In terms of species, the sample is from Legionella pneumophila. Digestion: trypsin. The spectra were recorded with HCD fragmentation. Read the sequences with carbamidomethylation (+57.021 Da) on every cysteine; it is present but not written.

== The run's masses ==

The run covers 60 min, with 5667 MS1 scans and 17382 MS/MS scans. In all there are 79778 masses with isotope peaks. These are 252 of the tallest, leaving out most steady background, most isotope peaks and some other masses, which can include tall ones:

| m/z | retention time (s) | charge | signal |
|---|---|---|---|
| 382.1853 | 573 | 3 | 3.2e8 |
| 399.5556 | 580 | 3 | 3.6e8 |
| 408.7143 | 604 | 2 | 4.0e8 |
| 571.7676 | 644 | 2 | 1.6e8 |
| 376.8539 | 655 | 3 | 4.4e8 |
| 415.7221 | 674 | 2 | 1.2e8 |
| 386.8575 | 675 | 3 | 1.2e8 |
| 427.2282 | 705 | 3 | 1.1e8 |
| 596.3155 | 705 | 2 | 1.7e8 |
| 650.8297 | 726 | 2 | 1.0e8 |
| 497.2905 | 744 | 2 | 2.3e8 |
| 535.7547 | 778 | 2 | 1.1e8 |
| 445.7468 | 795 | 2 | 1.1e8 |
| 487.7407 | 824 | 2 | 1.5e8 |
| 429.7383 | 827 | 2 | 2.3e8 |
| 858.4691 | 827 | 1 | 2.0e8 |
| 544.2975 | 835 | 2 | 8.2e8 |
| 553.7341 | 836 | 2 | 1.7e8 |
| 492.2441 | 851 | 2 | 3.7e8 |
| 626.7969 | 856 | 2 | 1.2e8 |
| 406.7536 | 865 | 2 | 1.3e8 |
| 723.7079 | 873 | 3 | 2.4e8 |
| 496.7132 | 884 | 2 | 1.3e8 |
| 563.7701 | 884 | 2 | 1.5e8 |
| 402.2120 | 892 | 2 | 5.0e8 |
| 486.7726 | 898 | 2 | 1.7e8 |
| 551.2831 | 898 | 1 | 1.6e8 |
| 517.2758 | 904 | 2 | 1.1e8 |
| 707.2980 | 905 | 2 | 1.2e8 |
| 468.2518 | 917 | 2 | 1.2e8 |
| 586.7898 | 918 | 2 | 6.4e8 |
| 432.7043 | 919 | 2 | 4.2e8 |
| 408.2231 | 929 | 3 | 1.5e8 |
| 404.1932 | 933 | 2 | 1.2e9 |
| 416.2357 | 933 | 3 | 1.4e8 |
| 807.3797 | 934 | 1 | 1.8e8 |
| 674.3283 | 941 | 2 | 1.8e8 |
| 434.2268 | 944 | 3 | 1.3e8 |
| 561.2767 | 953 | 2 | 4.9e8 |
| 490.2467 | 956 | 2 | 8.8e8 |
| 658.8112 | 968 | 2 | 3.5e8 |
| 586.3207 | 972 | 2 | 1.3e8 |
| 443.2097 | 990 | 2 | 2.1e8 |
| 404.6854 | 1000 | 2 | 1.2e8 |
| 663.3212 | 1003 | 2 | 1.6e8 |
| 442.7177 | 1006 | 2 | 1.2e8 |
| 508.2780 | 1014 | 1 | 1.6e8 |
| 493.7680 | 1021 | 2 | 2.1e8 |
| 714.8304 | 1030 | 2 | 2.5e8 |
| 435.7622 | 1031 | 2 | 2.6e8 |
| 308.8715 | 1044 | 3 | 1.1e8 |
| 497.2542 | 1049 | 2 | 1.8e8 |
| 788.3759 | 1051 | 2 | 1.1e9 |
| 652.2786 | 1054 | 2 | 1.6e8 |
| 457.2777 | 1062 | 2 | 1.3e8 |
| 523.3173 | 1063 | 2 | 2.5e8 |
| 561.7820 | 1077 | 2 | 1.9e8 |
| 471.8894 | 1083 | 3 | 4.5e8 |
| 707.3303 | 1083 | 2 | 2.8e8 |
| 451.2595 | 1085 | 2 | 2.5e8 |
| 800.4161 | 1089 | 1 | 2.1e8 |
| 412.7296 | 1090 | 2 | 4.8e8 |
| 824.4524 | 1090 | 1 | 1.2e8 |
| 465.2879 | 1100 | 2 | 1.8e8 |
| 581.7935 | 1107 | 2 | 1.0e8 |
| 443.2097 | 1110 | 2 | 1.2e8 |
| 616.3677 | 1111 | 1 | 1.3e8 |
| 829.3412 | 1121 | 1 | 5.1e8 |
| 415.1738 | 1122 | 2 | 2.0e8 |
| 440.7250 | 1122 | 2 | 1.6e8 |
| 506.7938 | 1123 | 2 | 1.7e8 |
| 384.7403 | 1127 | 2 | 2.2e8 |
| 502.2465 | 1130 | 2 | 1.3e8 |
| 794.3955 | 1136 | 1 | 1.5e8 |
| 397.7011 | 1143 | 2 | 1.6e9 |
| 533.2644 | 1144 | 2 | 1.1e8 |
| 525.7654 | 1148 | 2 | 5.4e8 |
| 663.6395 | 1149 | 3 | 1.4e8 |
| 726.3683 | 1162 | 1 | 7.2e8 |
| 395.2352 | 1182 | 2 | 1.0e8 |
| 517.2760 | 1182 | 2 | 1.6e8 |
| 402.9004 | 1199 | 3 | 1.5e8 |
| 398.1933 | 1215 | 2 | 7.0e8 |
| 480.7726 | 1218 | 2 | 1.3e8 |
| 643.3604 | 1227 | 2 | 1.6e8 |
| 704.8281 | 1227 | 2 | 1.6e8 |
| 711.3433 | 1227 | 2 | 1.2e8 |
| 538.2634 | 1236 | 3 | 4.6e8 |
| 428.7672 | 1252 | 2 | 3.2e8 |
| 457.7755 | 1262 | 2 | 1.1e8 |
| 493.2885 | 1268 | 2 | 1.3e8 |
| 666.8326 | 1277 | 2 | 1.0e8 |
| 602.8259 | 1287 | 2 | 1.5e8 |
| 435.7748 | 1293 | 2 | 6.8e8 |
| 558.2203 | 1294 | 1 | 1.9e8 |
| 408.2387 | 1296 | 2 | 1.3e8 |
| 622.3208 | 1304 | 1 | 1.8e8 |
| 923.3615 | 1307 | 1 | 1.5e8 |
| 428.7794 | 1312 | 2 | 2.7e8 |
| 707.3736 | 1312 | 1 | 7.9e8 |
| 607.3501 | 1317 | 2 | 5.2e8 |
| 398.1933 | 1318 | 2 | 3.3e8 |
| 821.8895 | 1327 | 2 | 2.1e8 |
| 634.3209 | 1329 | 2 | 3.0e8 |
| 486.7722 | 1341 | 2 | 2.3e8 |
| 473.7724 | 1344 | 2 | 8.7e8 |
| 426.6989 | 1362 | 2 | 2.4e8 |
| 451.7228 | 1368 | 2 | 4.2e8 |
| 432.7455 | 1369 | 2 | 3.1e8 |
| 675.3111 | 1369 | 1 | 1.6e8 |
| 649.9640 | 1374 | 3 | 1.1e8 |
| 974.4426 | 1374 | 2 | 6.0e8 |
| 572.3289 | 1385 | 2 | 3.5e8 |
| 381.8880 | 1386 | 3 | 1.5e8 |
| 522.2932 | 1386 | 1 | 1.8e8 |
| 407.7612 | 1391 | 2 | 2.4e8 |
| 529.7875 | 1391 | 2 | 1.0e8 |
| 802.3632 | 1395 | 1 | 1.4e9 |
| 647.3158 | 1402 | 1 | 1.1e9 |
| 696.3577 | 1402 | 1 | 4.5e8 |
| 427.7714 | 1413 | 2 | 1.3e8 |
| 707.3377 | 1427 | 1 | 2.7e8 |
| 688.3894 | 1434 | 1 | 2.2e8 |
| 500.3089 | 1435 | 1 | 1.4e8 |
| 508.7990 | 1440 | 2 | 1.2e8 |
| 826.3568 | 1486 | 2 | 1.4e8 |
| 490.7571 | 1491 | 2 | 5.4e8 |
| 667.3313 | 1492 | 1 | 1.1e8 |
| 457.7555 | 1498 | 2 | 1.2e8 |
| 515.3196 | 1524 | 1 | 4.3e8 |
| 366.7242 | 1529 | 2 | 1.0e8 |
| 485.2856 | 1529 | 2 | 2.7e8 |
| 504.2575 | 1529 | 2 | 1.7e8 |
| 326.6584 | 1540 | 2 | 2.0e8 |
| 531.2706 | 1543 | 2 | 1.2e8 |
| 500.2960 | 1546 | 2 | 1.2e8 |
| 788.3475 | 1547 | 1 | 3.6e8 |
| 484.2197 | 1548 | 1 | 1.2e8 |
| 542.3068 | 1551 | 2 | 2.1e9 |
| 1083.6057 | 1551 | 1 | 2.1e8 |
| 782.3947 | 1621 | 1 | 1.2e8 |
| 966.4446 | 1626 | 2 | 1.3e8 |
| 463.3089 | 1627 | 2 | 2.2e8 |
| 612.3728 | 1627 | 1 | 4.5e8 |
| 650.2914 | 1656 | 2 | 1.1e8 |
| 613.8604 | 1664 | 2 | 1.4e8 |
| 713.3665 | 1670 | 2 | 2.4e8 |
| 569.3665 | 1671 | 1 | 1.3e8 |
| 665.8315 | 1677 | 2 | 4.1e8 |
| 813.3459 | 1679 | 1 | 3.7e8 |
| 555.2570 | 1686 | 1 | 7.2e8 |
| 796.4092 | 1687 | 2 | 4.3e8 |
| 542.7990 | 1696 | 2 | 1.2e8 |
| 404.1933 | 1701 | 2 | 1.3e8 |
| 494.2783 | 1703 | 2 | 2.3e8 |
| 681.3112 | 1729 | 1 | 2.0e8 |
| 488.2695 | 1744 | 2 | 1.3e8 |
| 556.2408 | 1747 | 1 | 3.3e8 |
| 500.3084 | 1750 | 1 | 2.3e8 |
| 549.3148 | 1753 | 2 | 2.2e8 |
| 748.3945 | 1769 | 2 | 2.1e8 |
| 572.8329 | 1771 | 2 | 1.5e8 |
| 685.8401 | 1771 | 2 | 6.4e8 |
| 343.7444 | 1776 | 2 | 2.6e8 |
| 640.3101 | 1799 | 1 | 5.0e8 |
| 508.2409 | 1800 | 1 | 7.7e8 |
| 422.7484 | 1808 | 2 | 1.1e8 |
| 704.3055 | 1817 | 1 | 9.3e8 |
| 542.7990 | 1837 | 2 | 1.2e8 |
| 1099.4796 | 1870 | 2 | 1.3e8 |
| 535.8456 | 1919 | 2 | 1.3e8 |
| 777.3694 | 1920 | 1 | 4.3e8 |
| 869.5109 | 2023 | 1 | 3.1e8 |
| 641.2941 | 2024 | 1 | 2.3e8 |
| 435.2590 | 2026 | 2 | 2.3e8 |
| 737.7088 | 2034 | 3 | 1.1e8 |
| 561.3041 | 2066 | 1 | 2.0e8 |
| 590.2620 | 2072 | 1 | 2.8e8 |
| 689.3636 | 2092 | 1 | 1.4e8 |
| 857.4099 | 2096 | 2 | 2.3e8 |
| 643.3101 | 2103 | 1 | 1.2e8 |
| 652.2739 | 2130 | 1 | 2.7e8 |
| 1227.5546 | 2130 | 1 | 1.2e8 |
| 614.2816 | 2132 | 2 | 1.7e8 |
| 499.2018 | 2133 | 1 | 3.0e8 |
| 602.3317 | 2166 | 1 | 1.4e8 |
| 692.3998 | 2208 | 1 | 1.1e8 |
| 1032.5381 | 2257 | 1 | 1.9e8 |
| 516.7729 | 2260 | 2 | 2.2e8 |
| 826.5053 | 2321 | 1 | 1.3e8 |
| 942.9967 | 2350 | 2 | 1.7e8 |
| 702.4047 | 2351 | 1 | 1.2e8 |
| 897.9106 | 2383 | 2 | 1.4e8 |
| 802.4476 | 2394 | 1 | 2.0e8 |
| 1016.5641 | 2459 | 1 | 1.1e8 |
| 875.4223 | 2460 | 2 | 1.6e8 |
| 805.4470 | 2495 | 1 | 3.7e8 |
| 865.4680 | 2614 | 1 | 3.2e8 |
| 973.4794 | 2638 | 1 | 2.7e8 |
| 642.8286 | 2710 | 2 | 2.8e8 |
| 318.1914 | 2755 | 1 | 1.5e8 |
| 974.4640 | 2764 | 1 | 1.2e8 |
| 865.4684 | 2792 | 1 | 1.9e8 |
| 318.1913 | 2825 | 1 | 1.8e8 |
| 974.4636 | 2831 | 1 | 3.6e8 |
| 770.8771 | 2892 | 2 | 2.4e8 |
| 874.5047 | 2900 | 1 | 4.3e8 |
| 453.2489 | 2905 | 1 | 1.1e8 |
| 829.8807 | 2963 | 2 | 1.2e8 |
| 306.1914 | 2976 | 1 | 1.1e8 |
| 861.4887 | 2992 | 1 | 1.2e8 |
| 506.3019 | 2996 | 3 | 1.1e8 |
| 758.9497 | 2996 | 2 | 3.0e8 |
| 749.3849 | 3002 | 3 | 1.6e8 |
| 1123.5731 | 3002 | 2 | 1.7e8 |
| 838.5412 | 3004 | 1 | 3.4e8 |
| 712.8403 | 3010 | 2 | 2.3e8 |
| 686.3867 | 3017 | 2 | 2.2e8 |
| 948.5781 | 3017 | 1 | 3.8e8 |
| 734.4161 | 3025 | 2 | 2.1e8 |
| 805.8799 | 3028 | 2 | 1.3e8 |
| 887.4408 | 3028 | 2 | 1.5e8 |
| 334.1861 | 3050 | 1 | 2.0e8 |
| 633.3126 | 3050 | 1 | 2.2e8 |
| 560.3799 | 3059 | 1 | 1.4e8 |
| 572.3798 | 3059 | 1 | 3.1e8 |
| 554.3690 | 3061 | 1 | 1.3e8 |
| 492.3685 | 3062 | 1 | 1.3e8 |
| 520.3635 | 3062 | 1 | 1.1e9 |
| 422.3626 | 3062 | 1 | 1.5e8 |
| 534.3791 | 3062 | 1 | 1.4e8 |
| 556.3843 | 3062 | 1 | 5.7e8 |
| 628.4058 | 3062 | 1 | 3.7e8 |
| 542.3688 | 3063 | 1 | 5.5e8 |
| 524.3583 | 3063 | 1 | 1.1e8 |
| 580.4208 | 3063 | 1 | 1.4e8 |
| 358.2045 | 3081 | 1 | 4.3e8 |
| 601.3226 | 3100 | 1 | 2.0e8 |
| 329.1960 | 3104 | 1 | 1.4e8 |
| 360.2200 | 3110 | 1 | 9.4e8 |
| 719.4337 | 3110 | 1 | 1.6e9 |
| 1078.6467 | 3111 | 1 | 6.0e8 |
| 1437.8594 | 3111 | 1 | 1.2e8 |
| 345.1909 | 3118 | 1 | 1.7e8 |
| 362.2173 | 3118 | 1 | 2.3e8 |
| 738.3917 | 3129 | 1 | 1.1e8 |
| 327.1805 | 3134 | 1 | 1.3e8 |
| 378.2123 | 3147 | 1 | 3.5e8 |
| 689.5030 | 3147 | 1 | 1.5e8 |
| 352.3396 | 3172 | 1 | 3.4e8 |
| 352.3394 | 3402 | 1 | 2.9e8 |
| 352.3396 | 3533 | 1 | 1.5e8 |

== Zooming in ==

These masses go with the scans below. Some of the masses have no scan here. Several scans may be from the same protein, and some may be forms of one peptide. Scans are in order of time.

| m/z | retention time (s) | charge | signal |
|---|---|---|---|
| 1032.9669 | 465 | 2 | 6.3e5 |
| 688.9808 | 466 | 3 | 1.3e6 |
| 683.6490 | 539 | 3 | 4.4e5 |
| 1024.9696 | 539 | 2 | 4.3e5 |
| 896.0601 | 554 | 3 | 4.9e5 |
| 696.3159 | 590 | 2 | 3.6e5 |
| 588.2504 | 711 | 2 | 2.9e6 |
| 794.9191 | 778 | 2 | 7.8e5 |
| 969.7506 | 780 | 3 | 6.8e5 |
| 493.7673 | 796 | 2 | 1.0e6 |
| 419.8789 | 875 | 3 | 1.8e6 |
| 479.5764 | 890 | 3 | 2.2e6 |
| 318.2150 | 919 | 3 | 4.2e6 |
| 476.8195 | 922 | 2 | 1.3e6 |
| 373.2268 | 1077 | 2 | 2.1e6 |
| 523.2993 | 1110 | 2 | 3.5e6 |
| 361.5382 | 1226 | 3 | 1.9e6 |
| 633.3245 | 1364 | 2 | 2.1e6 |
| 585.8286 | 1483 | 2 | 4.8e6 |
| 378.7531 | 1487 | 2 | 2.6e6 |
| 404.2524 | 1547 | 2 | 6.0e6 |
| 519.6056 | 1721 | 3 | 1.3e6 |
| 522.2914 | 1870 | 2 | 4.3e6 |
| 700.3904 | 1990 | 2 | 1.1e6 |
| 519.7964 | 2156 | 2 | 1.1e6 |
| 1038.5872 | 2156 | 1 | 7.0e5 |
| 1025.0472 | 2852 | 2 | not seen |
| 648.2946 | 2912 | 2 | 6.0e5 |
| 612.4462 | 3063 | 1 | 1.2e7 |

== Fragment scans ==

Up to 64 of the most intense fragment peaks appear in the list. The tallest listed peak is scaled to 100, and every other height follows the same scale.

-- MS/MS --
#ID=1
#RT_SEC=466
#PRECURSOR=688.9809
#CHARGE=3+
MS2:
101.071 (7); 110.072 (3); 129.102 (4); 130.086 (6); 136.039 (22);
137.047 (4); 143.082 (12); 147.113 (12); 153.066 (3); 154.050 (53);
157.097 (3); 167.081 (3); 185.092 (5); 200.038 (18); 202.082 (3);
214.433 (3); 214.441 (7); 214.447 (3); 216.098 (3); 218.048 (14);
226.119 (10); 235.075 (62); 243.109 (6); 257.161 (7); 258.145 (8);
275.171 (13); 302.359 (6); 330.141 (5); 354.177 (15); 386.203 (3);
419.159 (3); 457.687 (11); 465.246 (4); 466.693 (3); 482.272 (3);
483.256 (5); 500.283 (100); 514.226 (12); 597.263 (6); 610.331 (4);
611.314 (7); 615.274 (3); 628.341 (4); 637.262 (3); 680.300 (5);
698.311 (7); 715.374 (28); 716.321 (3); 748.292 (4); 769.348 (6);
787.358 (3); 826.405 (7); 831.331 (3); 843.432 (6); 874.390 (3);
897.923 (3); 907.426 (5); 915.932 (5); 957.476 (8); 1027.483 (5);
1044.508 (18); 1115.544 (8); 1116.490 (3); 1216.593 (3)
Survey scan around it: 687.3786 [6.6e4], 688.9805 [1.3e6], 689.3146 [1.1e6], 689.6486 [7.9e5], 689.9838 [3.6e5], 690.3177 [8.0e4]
Proposed peptide: SM[Oxidation]PSSGGQTTASNQSQPQQK
Reliability: 99%
Identified fragments:
y4	500.283
b2	235.075
y6	715.374
y9	1044.508
internal QPQ	354.177
y2	275.171
y1	147.113
internal PSSGGQ	514.226
internal QP	226.119
y8	957.476
y2-NH3	258.145
y10	1115.544
y2-H2O	257.161
y5-NH3	611.314
Imm-Q	101.071
y7-NH3	826.405
y7	843.432
y1-NH3	130.086
internal NQ	243.109
internal SNQ	330.141
internal PS	185.092
y18-NH3++	907.426
y9-NH3	1027.483
y18++	915.932
y4-NH3	483.256
b8	748.292
y5	628.341
y1-H2O	129.102
y11	1216.593
b9-H2O	831.331
internal SN	202.082
internal PS-H2O	167.081
y4-H2O	482.272
internal PS-CO	157.097
internal QS	216.098
y3-NH3	386.203
b4	419.159

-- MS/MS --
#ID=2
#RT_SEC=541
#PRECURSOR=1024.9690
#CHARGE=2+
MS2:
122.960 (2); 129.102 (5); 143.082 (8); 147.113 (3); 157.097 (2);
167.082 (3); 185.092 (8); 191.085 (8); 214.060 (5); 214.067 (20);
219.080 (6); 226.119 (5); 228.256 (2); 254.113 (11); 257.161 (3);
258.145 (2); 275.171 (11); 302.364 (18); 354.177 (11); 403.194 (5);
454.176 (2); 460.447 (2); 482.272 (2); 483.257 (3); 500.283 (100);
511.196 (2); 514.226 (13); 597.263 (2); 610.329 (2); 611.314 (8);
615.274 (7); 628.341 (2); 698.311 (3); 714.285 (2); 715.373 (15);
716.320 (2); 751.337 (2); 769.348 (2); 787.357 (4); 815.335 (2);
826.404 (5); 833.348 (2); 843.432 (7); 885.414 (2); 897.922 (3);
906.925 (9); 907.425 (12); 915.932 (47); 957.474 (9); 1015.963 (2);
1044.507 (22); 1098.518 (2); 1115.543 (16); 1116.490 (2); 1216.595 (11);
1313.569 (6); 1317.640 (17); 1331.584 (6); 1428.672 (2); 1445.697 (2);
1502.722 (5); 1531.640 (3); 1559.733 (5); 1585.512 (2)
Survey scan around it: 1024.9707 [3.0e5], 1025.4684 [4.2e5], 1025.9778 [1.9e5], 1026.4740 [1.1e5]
Compared with scan 1, this peptide measures about 16.00 Da lighter. Recurring here: that scan's y5, y6, y7, y8, y9, y10, y11 and y18++. Shifted by that mass: that scan's b2 to 219.080.
Proposed peptide: SMPSSGGQTTASNQSQPQQK
Reliability: 99%
Identified fragments:
y4	500.283
y18++	915.932
y9	1044.507
y12	1317.640
y10	1115.543
y6	715.373
internal PSSGGQ	514.226
y18-NH3++	907.425
y11	1216.595
internal QPQ	354.177
y2	275.171
y8	957.474
y18-H2O++	906.925
a2	191.085
y5-NH3	611.314
internal PS	185.092
y7	843.432
b2	219.080
y15	1559.733
y1-H2O	129.102
y7-NH3	826.404
internal QP	226.119
y14	1502.722
y1	147.113
y4-NH3	483.257
y2-H2O	257.161
b16-H2O	1531.640
internal PS-H2O	167.082
y2-NH3	258.145
y5	628.341
b8-H2O	714.285
internal PS-CO	157.097
y4-H2O	482.272
y13	1445.697
b9	833.348
y10-NH3	1098.518
b9-H2O	815.335
precursor-H2O++	1015.963
y13-NH3	1428.672

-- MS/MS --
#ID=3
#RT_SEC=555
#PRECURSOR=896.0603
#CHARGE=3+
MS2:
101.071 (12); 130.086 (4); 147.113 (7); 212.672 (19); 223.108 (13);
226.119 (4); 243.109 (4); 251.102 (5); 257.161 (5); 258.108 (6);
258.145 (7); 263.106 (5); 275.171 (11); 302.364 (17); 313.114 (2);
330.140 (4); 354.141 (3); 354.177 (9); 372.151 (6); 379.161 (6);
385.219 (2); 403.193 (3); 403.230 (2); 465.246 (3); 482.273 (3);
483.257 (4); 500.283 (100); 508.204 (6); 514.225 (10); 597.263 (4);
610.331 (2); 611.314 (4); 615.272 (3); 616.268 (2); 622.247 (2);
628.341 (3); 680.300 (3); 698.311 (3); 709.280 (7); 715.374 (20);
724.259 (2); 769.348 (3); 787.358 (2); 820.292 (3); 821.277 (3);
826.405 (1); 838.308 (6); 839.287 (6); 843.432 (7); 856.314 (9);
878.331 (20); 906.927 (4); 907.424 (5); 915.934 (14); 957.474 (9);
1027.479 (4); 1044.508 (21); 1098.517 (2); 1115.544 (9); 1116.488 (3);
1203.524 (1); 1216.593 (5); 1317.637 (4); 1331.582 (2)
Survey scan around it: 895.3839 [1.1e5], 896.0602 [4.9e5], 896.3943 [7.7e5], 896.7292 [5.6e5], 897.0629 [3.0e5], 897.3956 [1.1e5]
Compared with scan 1, the neutral mass is about 621.24 Da heavier. Shared peaks include that scan's y5, y6, y7, y8, y9, y10, y11 and y18++. Shifted by that mass: scan 1's b2 to 856.314 (b7 here).
Proposed peptide: SYQENSM[Oxidation]PSSGGQTTASNQSQPQQK
Reliability: 99%
Identified fragments:
y4	500.283
y9	1044.508
y6	715.374
y18++	915.934
a2	223.108
Imm-Q	101.071
y2	275.171
internal PSSGGQ	514.225
y8	957.474
internal QPQ	354.177
b7	856.314
y10	1115.544
y1	147.113
y2-NH3	258.145
y7	843.432
b6	709.280
internal QEN	372.151
internal QE	258.108
b3	379.161
b7-NH3	839.287
b7-H2O	838.308
b4	508.204
y11	1216.593
y18-NH3++	907.424
y2-H2O	257.161
b2	251.102
y5-NH3	611.314
y12	1317.637
internal QP	226.119
y18-H2O++	906.927
y1-NH3	130.086
internal SNQ	330.140
internal NQ	243.109
y4-NH3	483.257
y9-NH3	1027.479
y4-H2O	482.273
y5	628.341
internal QEN-H2O	354.141
y10-NH3	1098.517
b5	622.247
y3-H2O	385.219
y3	403.230
y7-NH3	826.405

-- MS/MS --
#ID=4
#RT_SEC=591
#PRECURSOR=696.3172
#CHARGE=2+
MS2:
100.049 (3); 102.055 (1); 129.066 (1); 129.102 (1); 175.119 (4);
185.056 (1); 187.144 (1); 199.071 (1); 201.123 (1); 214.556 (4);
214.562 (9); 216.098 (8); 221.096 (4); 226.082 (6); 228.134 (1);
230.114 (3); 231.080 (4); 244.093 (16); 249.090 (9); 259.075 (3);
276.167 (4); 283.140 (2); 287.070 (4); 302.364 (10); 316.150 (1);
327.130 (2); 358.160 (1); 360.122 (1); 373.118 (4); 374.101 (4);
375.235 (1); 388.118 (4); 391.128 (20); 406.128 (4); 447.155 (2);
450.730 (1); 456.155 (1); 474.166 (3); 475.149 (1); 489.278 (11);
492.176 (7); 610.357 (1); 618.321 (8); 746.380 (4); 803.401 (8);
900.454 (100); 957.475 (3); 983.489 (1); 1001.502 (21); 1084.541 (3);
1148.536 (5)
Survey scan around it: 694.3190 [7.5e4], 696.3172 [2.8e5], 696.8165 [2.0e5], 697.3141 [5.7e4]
Proposed peptide: NEM[Oxidation]TPGQEGGVTR
Reliability: 99%
Identified fragments:
y9	900.454
y10	1001.502
b3	391.128
b2	244.093
y5	489.278
internal M[Oxidation]T	249.090
y6	618.321
y8	803.401
a2	216.098
b4	492.176
b2-H2O	226.082
y11	1148.536
y1	175.119
b3-H2O	373.118
internal M[Oxidation]T-CO	221.096
y7	746.380
b3-NH3	374.101
y2	276.167
internal M[Oxidation]T-H2O	231.080
y11-CH4SO	1084.541
b4-H2O	474.166
internal PGQ	283.140
b3-CH4SO	327.130
b4-NH3	475.149
Imm-E	102.055
y9++	450.730
y3	375.235
y10-H2O	983.489
internal VT	201.123

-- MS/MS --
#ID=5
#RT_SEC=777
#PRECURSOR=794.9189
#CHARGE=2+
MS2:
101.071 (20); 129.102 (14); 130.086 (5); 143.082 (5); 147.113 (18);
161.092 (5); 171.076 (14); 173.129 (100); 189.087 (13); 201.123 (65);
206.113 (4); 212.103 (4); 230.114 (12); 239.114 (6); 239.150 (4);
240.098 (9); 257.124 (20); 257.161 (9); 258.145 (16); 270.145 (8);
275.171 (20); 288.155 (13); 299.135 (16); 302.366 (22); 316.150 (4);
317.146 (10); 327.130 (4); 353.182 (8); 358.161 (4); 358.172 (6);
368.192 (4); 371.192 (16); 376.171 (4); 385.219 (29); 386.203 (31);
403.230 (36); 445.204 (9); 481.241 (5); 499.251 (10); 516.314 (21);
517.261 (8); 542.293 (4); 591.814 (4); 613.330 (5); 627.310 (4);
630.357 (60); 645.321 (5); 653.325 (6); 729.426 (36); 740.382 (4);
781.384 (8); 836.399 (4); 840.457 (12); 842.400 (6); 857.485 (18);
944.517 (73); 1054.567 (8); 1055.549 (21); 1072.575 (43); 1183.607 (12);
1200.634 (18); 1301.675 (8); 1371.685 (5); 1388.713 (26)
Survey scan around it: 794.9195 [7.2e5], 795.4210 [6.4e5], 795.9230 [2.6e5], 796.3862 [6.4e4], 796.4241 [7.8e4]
Proposed peptide: TVSTQQSQVNIQQK
Reliability: 99%
Identified fragments:
a2	173.129
y8	944.517
b2	201.123
y5	630.357
y9	1072.575
y3	403.230
y6	729.426
y3-NH3	386.203
y3-H2O	385.219
y12	1388.713
y9-NH3	1055.549
y4	516.314
Imm-Q	101.071
y2	275.171
internal QQ	257.124
y7	857.485
y1	147.113
y10	1200.634
internal STQ-H2O	299.135
b4-H2O	371.192
y2-NH3	258.145
internal ST-H2O	171.076
y1-H2O	129.102
internal ST	189.087
b3	288.155
y10-NH3	1183.607
internal TQ	230.114
y7-NH3	840.457
b5-H2O	499.251
internal STQ	317.146
internal STQQ	445.204
y2-H2O	257.161
y11	1301.675
y9-H2O	1054.567
b5	517.261
b3-H2O	270.145
internal TQQ	358.172
b8-H2O	842.400
internal ST-CO	161.092
y5-NH3	613.330
b6	645.321
y12-NH3	1371.685
y1-NH3	130.086
y10-H2O++	591.814
internal TQ-H2O	212.103
b6-H2O	627.310

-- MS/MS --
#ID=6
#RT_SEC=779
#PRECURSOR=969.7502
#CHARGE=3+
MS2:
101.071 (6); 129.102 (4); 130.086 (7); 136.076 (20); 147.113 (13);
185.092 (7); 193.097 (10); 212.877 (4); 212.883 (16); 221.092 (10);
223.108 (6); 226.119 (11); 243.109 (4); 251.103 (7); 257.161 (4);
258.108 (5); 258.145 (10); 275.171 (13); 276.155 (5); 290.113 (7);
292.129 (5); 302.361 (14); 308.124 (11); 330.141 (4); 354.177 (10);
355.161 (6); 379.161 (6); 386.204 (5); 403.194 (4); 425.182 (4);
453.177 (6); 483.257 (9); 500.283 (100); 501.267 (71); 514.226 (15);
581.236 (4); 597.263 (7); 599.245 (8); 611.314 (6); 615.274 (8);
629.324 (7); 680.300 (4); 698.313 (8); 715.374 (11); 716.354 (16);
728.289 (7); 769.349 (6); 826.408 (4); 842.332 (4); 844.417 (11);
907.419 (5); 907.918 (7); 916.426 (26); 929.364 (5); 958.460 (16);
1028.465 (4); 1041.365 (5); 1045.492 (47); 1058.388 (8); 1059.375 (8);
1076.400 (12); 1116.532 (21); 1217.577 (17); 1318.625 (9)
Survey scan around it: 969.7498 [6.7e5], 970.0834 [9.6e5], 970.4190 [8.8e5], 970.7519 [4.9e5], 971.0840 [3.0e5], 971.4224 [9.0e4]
Proposed peptide: GYSYQENSM[Oxidation]PSSGGQTTASNQSQPQ[Deamidated]QK
Reliability: 55%
Other possibilities: GYSYQENSM[Oxidation]PSSGGQTTASNQSQ[Deamidated]PQQK, probability 35%
Identified fragments for the first candidate:
y4	501.267
y9	1045.492
y18++	916.426
y10	1116.532
Imm-Y	136.076
y11	1217.577
y6	716.354
y8	958.460
internal PSSGGQ	514.226
y1	147.113
y2	275.171
b9	1076.400
b3	308.124
y7	844.417
internal QP	226.119
y2-NH3	258.145
a2	193.097
b2	221.092
y12	1318.625
y4-H2O	483.257
b9-H2O	1058.388
b5	599.245
b9-NH3	1059.375
b6	728.289
y18-NH3++	907.918
y1-NH3	130.086
b3-H2O	290.113
y5	629.324
internal PS	185.092
internal YS	251.103
b4-H2O	453.177
internal YS-CO	223.108
Imm-Q	101.071
internal SYQ	379.161
internal QPQ[Deamidated]	355.161
internal YQ	292.129
internal QE	258.108
y3-H2O	386.204
b8	929.364
y18-H2O++	907.419
internal NQ	243.109
internal SNQ	330.141
y2-H2O	257.161
b7	842.332
y9-NH3	1028.465
y1-H2O	129.102
y7-H2O	826.408
b5-H2O	581.236

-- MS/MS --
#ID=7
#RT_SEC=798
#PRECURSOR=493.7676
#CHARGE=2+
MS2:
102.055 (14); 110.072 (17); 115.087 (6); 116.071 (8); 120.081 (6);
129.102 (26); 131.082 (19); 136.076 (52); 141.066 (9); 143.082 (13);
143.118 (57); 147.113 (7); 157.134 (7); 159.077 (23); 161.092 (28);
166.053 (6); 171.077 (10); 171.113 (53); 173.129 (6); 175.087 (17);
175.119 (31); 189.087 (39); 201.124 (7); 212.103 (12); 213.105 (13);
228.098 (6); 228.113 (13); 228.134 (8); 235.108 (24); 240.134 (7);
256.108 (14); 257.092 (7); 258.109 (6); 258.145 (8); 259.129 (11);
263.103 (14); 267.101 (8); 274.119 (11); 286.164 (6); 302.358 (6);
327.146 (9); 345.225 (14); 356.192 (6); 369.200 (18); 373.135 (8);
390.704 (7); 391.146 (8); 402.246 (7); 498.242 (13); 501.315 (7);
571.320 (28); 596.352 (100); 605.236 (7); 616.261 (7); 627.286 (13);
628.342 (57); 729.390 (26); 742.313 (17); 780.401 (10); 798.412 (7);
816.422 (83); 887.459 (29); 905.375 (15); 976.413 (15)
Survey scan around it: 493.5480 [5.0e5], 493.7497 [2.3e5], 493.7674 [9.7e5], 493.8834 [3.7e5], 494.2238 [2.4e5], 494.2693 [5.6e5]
Proposed peptide: VASTGPEGLR
Reliability: 98%
Identified fragments:
y8	816.422
y6	628.342
a2	143.118
b2	171.113
y1	175.119
y9	887.459
y5	571.320
y7	729.390
Imm-E	102.055
y3	345.225
b3	258.145
y8-H2O	798.412
b3-H2O	240.134
y5++	286.164
y7-H2O++	356.192

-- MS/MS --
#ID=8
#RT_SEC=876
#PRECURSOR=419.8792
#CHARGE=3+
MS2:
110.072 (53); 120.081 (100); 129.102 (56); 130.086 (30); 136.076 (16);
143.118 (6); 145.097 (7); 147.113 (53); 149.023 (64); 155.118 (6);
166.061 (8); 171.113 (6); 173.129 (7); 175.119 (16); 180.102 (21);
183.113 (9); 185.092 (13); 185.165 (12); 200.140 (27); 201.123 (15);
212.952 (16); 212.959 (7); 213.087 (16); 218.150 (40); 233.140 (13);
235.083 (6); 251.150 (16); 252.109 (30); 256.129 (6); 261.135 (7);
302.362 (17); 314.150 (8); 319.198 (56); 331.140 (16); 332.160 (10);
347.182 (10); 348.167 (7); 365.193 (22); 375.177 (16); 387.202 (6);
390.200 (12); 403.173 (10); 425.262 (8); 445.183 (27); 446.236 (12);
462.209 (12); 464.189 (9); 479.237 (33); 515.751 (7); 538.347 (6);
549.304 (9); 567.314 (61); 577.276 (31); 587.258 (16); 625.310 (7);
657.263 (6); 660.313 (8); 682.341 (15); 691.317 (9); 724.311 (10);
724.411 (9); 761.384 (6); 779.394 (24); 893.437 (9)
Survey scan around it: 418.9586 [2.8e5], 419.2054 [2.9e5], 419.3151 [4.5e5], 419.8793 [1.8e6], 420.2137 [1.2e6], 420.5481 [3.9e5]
Proposed peptide: NLHNPDFTTAK
Reliability: 99%
Identified fragments:
Imm-F	120.081
y5	567.314
y3	319.198
y1-H2O	129.102
y1	147.113
Imm-H	110.072
y2	218.150
b4	479.237
internal HN	252.109
y1-NH3	130.086
a2	200.140
y7	779.394
b3	365.193
internal PD	213.087
internal LH	251.150
y2-NH3	201.123
y6	682.341
internal PD-CO	185.092
y7++	390.200
b4-NH3	462.209
b3-H2O	347.182
y5-H2O	549.304
internal HNPD	464.189
y8	893.437
b6	691.317
y9++	515.751
b3-NH3	348.167
y7-H2O	761.384

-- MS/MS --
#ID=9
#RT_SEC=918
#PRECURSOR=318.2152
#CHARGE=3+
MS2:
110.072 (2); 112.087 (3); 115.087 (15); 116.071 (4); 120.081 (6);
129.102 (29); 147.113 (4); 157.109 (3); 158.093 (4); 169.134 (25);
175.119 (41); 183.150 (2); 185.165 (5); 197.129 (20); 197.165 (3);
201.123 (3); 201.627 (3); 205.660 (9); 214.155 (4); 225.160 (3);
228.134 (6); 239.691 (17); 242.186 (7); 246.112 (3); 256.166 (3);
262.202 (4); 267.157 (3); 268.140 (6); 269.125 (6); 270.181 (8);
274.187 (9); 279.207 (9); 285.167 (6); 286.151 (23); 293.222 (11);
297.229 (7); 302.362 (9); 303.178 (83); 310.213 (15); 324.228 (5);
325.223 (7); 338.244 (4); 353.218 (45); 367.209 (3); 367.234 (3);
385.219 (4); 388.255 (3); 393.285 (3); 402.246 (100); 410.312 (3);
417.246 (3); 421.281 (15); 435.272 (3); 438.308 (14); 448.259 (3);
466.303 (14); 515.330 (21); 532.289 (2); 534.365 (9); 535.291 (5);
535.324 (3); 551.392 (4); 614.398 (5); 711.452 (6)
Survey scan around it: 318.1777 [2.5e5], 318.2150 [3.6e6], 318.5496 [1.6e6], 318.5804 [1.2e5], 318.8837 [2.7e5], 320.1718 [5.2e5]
Proposed peptide: LKPVLVQR
Reliability: 98%
Identified fragments:
y3	402.246
y2	303.178
y1	175.119
internal PV-CO	169.134
y2-NH3	286.151
y4	515.330
internal PV	197.129
b4-NH3	421.281
internal PVL	310.213
b4	438.308
b5-NH3	534.365
internal KPV	325.223
b2	242.186
internal VQ	228.134
y6	711.452
y2-H2O	285.167
y5	614.398
y3-NH3	385.219
y1-NH3	158.093
b5	551.392
y3++	201.627
a4	410.312
y1-H2O	157.109
b2-NH3	225.160
Imm-R-NH3	112.087

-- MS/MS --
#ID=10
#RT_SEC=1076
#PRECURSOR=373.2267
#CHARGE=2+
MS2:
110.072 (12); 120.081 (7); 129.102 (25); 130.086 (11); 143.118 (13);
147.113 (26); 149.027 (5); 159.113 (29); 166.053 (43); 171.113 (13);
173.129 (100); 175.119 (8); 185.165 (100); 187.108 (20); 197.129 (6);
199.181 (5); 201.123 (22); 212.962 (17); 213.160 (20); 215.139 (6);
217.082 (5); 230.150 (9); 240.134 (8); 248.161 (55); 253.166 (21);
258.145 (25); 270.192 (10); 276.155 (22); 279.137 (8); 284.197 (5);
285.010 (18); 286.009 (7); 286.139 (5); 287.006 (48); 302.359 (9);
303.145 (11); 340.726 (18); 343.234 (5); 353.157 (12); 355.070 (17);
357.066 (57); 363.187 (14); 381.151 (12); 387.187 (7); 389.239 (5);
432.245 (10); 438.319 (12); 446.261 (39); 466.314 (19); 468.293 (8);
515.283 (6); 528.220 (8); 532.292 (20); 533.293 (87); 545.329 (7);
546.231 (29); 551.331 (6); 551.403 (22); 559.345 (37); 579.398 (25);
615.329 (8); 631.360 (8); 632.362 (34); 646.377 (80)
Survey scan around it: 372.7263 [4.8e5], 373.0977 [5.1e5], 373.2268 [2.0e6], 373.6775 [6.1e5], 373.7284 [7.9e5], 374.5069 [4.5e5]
Proposed peptide: LVGLDTK
Reliability: 80%
Other possibilities: something else, probability 20%
Identified fragments:
a2	185.165
y5	533.293
y2	248.161
y6	632.362
y1	147.113
y1-H2O	129.102
y5-H2O++	258.145
b2	213.160
y3	363.187
y1-NH3	130.086
y2-H2O	230.150
y6-NH3	615.329
internal GLDT	387.187
y5-H2O	515.283
internal GLD	286.139

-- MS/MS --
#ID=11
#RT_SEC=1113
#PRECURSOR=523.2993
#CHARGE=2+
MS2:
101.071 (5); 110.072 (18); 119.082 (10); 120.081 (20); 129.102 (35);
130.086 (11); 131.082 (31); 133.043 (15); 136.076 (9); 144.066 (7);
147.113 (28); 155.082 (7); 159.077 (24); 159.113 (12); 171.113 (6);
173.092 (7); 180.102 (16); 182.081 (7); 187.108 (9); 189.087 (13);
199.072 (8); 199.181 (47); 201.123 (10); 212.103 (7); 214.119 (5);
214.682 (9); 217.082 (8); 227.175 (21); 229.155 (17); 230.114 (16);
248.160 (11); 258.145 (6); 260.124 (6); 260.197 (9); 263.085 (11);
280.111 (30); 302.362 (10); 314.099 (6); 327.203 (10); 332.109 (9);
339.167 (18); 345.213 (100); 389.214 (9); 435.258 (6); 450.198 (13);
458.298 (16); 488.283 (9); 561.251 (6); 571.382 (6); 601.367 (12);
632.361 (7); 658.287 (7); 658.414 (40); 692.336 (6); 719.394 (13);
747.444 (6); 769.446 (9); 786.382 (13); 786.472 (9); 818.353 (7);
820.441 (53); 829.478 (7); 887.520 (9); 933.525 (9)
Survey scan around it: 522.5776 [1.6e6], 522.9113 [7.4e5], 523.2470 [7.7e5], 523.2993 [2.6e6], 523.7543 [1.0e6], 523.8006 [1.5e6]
Proposed peptide: SATQSIIPTK
Reliability: 99%
Identified fragments:
y3	345.213
y6	658.414
y1-H2O	129.102
a2	131.082
y1	147.113
b2	159.077
y4	458.298
y1-NH3	130.086
y2	248.160
y3-H2O	327.203
y7-NH3	769.446
y7	786.472
y8	887.520
y5	571.382
b3	260.124
y8-H2O++	435.258
Imm-Q	101.071

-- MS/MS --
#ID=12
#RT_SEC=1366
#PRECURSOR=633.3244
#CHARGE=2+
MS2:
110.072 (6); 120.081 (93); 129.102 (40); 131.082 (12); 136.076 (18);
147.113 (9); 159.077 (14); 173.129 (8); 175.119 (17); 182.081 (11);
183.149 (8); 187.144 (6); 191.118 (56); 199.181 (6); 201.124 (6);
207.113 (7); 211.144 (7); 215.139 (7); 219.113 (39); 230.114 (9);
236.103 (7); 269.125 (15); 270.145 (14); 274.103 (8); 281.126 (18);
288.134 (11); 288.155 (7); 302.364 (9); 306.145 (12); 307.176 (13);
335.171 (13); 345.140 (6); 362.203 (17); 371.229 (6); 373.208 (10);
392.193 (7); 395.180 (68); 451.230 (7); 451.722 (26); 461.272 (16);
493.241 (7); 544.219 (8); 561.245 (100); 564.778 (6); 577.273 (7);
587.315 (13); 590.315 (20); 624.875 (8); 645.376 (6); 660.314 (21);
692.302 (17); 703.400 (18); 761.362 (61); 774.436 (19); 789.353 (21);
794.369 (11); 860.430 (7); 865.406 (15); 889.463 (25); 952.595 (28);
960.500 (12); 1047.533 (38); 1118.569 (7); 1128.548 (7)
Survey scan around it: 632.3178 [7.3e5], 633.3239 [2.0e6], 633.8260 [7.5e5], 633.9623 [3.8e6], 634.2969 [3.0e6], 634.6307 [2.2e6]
Proposed peptide: FASADALEVNTK
Reliability: 99%
Identified fragments:
Imm-F	120.081
a2	191.118
y1-H2O	129.102
b2	219.113
y10	1047.533
y8	889.463
y5	590.315
y7	774.436
y6	703.400
y3	362.203
y4	461.272
y9	960.500
b3	306.145
b3-H2O	288.134
internal ASA	230.114
y1	147.113
internal SAD	274.103
y11	1118.569
internal ASAD	345.140

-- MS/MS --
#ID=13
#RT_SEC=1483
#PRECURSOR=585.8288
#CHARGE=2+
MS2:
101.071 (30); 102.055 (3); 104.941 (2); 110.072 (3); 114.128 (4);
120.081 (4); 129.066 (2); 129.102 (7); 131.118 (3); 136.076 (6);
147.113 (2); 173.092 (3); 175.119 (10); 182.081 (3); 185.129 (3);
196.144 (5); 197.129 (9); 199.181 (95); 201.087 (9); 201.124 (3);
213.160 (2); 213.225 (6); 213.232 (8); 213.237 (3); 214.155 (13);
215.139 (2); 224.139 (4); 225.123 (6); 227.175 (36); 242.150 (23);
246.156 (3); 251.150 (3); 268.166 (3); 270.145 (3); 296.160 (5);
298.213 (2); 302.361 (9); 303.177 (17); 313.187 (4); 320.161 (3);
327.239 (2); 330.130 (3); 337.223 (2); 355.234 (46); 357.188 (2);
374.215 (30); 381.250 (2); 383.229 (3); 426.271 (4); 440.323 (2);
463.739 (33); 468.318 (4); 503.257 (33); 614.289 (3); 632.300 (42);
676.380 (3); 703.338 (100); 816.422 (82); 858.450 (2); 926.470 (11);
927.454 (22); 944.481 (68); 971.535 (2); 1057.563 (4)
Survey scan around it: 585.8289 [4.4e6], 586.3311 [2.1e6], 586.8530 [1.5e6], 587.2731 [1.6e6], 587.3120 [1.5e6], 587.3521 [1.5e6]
Proposed peptide: LIQLAEEAGAR
Reliability: 99%
Identified fragments:
y7	703.338
a2	199.181
y8	816.422
y9	944.481
b3	355.234
y6	632.300
b2	227.175
y9-H2O++	463.739
y5	503.257
y4	374.215
Imm-Q	101.071
internal IQ	242.150
y9-NH3	927.454
y3	303.177
internal IQ-CO	214.155
y9-H2O	926.470
y1	175.119
internal AE	201.087
internal QLA	313.187
internal IQLA	426.271
b4	468.318
y10	1057.563
y6-H2O	614.289
internal LA	185.129
internal AEE	330.130
y2	246.156
internal AE-CO	173.092
Imm-E	102.055
internal AG	129.066
y4-NH3	357.188
b3-H2O	337.223
a4	440.323
a3	327.239

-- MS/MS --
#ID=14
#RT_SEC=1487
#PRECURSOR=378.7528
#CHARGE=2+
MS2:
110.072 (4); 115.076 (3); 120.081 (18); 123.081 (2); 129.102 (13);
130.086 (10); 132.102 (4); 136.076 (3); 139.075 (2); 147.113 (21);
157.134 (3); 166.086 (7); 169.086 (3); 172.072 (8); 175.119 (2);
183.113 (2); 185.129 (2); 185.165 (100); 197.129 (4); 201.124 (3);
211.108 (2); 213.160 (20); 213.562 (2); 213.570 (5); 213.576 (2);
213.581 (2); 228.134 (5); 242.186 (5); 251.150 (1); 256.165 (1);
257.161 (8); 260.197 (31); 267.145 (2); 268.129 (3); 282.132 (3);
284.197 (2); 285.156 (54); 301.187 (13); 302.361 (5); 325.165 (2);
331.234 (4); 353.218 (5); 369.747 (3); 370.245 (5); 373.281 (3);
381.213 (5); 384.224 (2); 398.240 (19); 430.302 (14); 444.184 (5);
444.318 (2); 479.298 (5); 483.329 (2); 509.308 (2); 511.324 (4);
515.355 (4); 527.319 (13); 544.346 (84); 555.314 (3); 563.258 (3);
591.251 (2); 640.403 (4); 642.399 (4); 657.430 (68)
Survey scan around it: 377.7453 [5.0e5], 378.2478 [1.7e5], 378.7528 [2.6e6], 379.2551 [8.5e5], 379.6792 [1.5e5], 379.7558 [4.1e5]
Proposed peptide: VLNGLIK
Reliability: 95%
Identified fragments:
a2	185.165
y5	544.346
y6	657.430
internal LNG	285.156
y2	260.197
y1	147.113
b2	213.160
internal LNGL	398.240
y4	430.302
y1-H2O	129.102
y5-NH3	527.319
y1-NH3	130.086
internal NG	172.072
internal LN	228.134
y2-H2O	242.186
b5-H2O	479.298
y6-NH3	640.403
y3	373.281
precursor-H2O++	369.747
internal GLI	284.197
b4	384.224

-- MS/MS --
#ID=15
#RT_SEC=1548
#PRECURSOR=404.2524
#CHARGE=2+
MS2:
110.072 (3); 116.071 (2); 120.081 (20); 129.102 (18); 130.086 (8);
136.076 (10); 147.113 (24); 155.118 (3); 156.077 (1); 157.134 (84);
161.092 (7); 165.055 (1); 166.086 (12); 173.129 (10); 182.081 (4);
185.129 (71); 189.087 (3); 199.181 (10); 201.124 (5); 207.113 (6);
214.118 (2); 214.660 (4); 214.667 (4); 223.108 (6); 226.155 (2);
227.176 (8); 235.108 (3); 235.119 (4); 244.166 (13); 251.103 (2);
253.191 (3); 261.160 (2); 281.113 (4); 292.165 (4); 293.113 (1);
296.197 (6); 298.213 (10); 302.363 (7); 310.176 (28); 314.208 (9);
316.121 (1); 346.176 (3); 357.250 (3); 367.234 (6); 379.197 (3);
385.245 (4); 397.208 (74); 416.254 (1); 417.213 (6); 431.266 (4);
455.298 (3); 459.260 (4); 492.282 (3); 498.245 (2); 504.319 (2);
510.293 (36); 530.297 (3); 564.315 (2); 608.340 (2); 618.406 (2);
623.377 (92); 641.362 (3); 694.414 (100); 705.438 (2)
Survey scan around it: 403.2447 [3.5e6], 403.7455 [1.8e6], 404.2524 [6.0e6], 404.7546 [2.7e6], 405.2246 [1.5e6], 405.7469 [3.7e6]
Proposed peptide: ALILSYK
Reliability: 90%
Identified fragments:
y5	623.377
a2	157.134
y3	397.208
b2	185.129
y4	510.293
y2	310.176
y1	147.113
y1-H2O	129.102
b3	298.213
Imm-Y	136.076
internal LI-CO	199.181
internal LS-CO	173.129
internal ILS	314.208
internal LI	227.176
y1-NH3	130.086
internal SY-CO	223.108
internal ILS-H2O	296.197
internal LS	201.124
y2-H2O	292.165
y4-H2O	492.282
y3-H2O	379.197
internal SY	251.103

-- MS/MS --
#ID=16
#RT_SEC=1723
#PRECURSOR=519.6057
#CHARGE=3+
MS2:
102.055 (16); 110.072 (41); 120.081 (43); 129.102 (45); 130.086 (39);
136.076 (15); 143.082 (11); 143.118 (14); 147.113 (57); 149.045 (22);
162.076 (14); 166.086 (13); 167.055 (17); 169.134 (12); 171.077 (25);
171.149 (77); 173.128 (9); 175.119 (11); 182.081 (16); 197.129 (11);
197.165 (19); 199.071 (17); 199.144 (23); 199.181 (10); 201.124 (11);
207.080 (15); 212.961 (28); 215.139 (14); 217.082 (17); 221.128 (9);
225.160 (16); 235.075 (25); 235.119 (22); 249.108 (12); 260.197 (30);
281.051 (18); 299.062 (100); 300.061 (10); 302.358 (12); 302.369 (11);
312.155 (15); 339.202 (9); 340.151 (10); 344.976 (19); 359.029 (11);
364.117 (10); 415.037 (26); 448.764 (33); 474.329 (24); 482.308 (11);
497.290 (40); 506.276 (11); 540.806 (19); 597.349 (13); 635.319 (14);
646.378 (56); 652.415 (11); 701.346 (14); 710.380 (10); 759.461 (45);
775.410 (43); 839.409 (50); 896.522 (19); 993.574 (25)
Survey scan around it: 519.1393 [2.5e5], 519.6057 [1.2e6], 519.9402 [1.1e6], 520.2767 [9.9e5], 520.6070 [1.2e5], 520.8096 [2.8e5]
Proposed peptide: M[Oxidation]SELSPHIGDTLLK
Reliability: 99%
Identified fragments:
y1	147.113
y6	646.378
y7	759.461
y1-H2O	129.102
Imm-H	110.072
y9++	497.290
y1-NH3	130.086
y8++	448.764
y2	260.197
y9	993.574
b2-CH4SO	171.077
b2	235.075
y4	474.329
y8	896.522
y10++	540.806
Imm-E	102.055
a2	207.080
y11++	597.349
b3	364.117

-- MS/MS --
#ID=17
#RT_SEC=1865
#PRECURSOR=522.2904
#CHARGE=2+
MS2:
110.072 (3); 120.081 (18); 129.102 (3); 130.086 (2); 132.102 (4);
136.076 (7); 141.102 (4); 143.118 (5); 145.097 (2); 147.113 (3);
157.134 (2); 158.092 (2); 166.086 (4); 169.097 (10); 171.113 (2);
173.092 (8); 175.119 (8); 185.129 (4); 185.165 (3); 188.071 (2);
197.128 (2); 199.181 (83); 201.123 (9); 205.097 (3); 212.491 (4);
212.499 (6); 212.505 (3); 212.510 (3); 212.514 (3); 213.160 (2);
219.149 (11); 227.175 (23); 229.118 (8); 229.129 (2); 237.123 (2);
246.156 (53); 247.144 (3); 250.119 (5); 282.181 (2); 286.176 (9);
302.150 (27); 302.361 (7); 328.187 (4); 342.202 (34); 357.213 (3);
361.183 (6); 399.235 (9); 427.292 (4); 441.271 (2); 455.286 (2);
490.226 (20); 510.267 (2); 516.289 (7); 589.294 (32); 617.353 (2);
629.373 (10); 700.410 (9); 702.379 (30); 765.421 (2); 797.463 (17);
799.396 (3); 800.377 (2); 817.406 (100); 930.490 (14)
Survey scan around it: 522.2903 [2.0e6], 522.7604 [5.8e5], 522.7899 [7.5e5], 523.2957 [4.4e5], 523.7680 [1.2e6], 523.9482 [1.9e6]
Proposed peptide: LLDLVEDAR
Reliability: 99%
Identified fragments:
y7	817.406
a2	199.181
y2	246.156
b3	342.202
y5	589.294
y6	702.379
b2	227.175
y4	490.226
y8	930.490
internal LD-CO	201.123
y1	175.119
internal LD	229.118
y3	361.183
internal DLV	328.187
a4	427.292
y7-H2O	799.396
internal LV-CO	185.165
y7-NH3	800.377
internal LDLV	441.271
y1-NH3	158.092
internal LV	213.160
y2-NH3	229.129
b4	455.286

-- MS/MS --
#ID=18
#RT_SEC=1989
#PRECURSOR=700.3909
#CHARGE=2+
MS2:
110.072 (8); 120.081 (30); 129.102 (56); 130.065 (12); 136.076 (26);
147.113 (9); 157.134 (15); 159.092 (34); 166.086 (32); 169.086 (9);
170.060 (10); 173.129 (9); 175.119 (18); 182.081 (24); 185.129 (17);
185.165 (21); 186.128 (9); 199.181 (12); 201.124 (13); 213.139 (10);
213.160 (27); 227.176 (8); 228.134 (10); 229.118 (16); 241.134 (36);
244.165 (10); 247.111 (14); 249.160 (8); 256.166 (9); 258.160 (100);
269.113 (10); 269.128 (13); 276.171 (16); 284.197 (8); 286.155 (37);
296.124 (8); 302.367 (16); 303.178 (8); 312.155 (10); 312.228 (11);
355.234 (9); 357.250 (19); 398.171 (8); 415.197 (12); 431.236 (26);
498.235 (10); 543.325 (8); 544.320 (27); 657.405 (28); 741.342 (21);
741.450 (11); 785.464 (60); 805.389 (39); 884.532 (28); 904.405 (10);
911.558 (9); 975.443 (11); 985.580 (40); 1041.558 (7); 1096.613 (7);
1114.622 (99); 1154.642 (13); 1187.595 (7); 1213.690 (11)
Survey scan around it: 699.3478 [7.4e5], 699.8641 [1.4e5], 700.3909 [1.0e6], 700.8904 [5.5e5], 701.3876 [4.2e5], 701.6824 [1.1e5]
Proposed peptide: WVETVQLIQQR
Reliability: 99%
Identified fragments:
a2	258.160
y9	1114.622
y6	785.464
y8	985.580
b2	286.155
Imm-W	159.092
y7	884.532
y5	657.405
y4	544.320
y3	431.236
y1	175.119
internal VE	229.118
internal TV	201.124
b3	415.197
internal LI-CO	199.181
y10	1213.690
b4-H2O	498.235
internal VQ	228.134
internal QLI	355.234
internal TV-CO	173.129
internal LI	227.176
y2	303.178
y9-H2O	1096.613

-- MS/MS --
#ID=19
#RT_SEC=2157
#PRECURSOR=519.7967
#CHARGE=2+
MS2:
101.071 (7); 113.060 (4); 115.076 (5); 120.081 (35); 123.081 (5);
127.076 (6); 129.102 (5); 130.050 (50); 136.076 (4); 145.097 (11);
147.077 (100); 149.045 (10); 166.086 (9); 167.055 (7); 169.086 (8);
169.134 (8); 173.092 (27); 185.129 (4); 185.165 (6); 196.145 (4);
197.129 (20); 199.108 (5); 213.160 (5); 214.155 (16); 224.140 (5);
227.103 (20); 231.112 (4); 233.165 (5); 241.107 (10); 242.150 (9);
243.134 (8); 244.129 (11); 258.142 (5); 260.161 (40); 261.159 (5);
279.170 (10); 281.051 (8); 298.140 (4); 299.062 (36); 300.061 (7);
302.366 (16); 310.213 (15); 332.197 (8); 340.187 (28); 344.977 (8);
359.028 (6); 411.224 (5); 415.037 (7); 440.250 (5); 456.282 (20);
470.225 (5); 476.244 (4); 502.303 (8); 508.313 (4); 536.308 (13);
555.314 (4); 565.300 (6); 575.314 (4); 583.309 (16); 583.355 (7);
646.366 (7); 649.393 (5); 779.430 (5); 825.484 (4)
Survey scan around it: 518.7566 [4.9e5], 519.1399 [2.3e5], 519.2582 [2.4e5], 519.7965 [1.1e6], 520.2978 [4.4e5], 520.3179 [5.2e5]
Proposed peptide: TAAPQ[Deamidated]LPVIQ
Reliability: 95%
Identified fragments:
y1	147.077
y1-NH3	130.050
y2	260.161
internal PQ[Deamidated]L	340.187
b2	173.092
y4	456.282
b6	583.309
internal LPV	310.213
internal PQ[Deamidated]LPV	536.308
a2	145.097
b3	244.129
y2-H2O	242.150
y2-NH3	243.134
Imm-Q	101.071
b6-H2O	565.300
internal APQ[Deamidated]L	411.224
b5	470.225
internal PQ[Deamidated]LPVI	649.393
b8	779.430
a6	555.314
internal APQ[Deamidated]	298.140

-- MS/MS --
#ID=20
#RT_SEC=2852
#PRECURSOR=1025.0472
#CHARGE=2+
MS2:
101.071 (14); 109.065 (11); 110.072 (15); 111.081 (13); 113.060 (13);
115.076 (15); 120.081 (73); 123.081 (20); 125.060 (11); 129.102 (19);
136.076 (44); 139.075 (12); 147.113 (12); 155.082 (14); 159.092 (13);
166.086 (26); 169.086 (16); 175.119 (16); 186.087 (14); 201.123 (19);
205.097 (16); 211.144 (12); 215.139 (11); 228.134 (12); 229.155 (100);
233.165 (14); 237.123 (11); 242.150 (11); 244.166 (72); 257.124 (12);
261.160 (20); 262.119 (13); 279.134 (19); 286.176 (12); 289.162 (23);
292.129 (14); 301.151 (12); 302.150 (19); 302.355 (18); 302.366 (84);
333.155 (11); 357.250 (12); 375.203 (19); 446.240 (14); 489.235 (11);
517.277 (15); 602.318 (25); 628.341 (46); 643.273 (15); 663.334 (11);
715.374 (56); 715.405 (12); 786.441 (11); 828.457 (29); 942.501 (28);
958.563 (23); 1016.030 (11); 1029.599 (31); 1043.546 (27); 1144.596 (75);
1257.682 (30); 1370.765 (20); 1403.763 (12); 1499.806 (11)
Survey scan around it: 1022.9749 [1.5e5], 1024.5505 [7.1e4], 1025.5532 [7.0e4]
Proposed peptide: LFNAAQTCIAPDYLLIPK picked at isotope +1
Reliability: 90%
Other possibilities: LFNAAQ[Deamidated]TCIAPDYLLIPK, probability 5%
Identified fragments for the first candidate:
Imm-F	120.081
y2	244.166
Imm-Y	136.076
y9	1029.599
internal PDYLL	602.318
y8	958.563
b2	261.160
b3	375.203
y1-H2O	129.102
b5	517.277
Imm-Q	101.071
a2	233.165
b4	446.240
y1	147.113
internal AQT	301.151
internal PDYLLI	715.405
y12	1403.763
y3	357.250
internal NAA	257.124
internal PDYL	489.235
precursor-NH3++	1016.030
internal FNA	333.155

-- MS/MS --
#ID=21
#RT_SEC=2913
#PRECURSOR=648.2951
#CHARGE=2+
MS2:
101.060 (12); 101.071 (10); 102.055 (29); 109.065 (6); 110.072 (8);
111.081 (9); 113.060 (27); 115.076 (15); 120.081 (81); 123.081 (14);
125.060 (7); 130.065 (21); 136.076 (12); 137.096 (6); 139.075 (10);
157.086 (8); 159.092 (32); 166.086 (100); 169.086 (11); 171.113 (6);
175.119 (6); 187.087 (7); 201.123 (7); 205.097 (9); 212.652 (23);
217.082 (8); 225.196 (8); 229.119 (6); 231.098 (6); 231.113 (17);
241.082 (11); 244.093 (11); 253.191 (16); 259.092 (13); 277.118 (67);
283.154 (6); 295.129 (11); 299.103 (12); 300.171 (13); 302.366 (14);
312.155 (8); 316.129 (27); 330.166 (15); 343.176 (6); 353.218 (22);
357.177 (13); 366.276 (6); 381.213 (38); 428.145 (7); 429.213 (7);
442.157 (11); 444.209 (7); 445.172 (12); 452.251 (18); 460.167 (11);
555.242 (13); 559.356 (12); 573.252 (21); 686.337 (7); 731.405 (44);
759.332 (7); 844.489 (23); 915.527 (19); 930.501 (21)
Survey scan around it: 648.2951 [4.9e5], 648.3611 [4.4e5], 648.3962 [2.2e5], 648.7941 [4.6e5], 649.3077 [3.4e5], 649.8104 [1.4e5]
Proposed peptide: IDQSEIWEEF
Reliability: 99%
Identified fragments:
y1	166.086
Imm-F	120.081
y2-H2O	277.118
Imm-W	159.092
Imm-E	102.055
b5	573.252
internal SEI	330.166
b5-H2O	555.242
b3	357.177
internal WEE	445.172
internal DQSE	460.167
y2	295.129
Imm-Q	101.071
internal SEI-H2O	312.155
internal EIW	429.213
b6	686.337
b4	444.209
a2	201.123
b2	229.119

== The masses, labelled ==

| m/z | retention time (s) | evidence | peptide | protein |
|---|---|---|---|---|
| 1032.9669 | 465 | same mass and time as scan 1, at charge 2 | SM[Oxidation]PSSGGQTTASNQSQPQQK | Lipoprotein (A0AAN5PF07) |
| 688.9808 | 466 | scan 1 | SM[Oxidation]PSSGGQTTASNQSQPQQK | Lipoprotein (A0AAN5PF07) |
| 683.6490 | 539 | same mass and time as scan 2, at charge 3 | SMPSSGGQTTASNQSQPQQK | Lipoprotein (A0AAN5PF07) |
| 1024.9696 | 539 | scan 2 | SMPSSGGQTTASNQSQPQQK | Lipoprotein (A0AAN5PF07) |
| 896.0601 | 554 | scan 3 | SYQENSM[Oxidation]PSSGGQTTASNQSQPQQK | Lipoprotein (A0AAN5PF07) |
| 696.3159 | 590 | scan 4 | NEM[Oxidation]TPGQEGGVTR | acn |
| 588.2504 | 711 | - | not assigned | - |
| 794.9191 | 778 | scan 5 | TVSTQQSQVNIQQK | flgI |
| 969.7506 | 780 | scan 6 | GYSYQENSM[Oxidation]PSSGGQTTASNQSQPQ[Deamidated]QK (site uncertain) | Lipoprotein (A0AAN5PF07) |
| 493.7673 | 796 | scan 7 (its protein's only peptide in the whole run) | VASTGPEGLR | aprE (rests on one peptide) |
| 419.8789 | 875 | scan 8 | NLHNPDFTTAK | flgI |
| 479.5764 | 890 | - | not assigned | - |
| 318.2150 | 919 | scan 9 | LKPVLVQR | Aldehyde dehydrogenase (A0AAN5SZN5) |
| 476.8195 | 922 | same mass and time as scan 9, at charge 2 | LKPVLVQR | Aldehyde dehydrogenase (A0AAN5SZN5) |
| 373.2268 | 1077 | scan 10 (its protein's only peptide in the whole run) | LVGLDTK (uncertain) | Uncharacterized protein (A0A2S6EWX2), if the peptide is right (rests on one peptide) |
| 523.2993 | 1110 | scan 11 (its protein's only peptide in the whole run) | SATQSIIPTK | gap (rests on one peptide) |
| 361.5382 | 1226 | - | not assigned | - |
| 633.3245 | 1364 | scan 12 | FASADALEVNTK | acn |
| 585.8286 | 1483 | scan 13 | LIQLAEEAGAR | fabD |
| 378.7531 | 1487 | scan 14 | VLNGLIK | fabD |
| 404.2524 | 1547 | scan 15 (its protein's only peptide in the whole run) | ALILSYK | Glycosyltransferase family 2 protein (E7BBH1) (rests on one peptide) |
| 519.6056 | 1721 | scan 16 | M[Oxidation]SELSPHIGDTLLK | Aldehyde dehydrogenase (A0AAN5SZN5) |
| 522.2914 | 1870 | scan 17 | LLDLVEDAR | Aldehyde dehydrogenase (A0AAN5SZN5) |
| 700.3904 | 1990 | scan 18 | WVETVQLIQQR | fabD |
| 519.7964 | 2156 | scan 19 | TAAPQ[Deamidated]LPVIQ | Lipoprotein (A0AAN5PF07) |
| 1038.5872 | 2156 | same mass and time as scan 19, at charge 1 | TAAPQ[Deamidated]LPVIQ | Lipoprotein (A0AAN5PF07) |
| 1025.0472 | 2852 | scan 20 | LFNAAQTCIAPDYLLIPK picked at isotope +1 | Aldehyde dehydrogenase (A0AAN5SZN5) |
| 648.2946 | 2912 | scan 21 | IDQSEIWEEF | Uncharacterized protein (A0A378K2E0) |
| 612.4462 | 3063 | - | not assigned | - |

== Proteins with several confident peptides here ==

- Scans 1, 2, 3, 6 and 19: 4 peptides of Lipoprotein (JBJ86_03495, A0AAN5PF07). These scans cover residues 35-61 and 79-88 of its 88 residues.
- Scans 4 and 12: 2 peptides of Aconitate hydratase A (acn, P37032). These scans cover residues 138-149 and 728-740 of its 891 residues.
- Scans 5 and 8: 2 peptides of Flagellar P-ring protein (flgI, Q5ZW64). These scans cover residues 191-201 and 304-317 of its 367 residues.
- Scans 9, 16, 17 and 20: 4 peptides of Aldehyde dehydrogenase (JBJ86_01755, A0AAN5SZN5). These scans cover residues 139-152, 236-253, 292-300 and 428-435 of its 467 residues.
- Scans 13, 14 and 18: 3 peptides of Malonyl CoA-acyl carrier protein transacylase (fabD, A0A378K8I7). These scans cover residues 180-190, 258-268 and 281-287 of its 315 residues.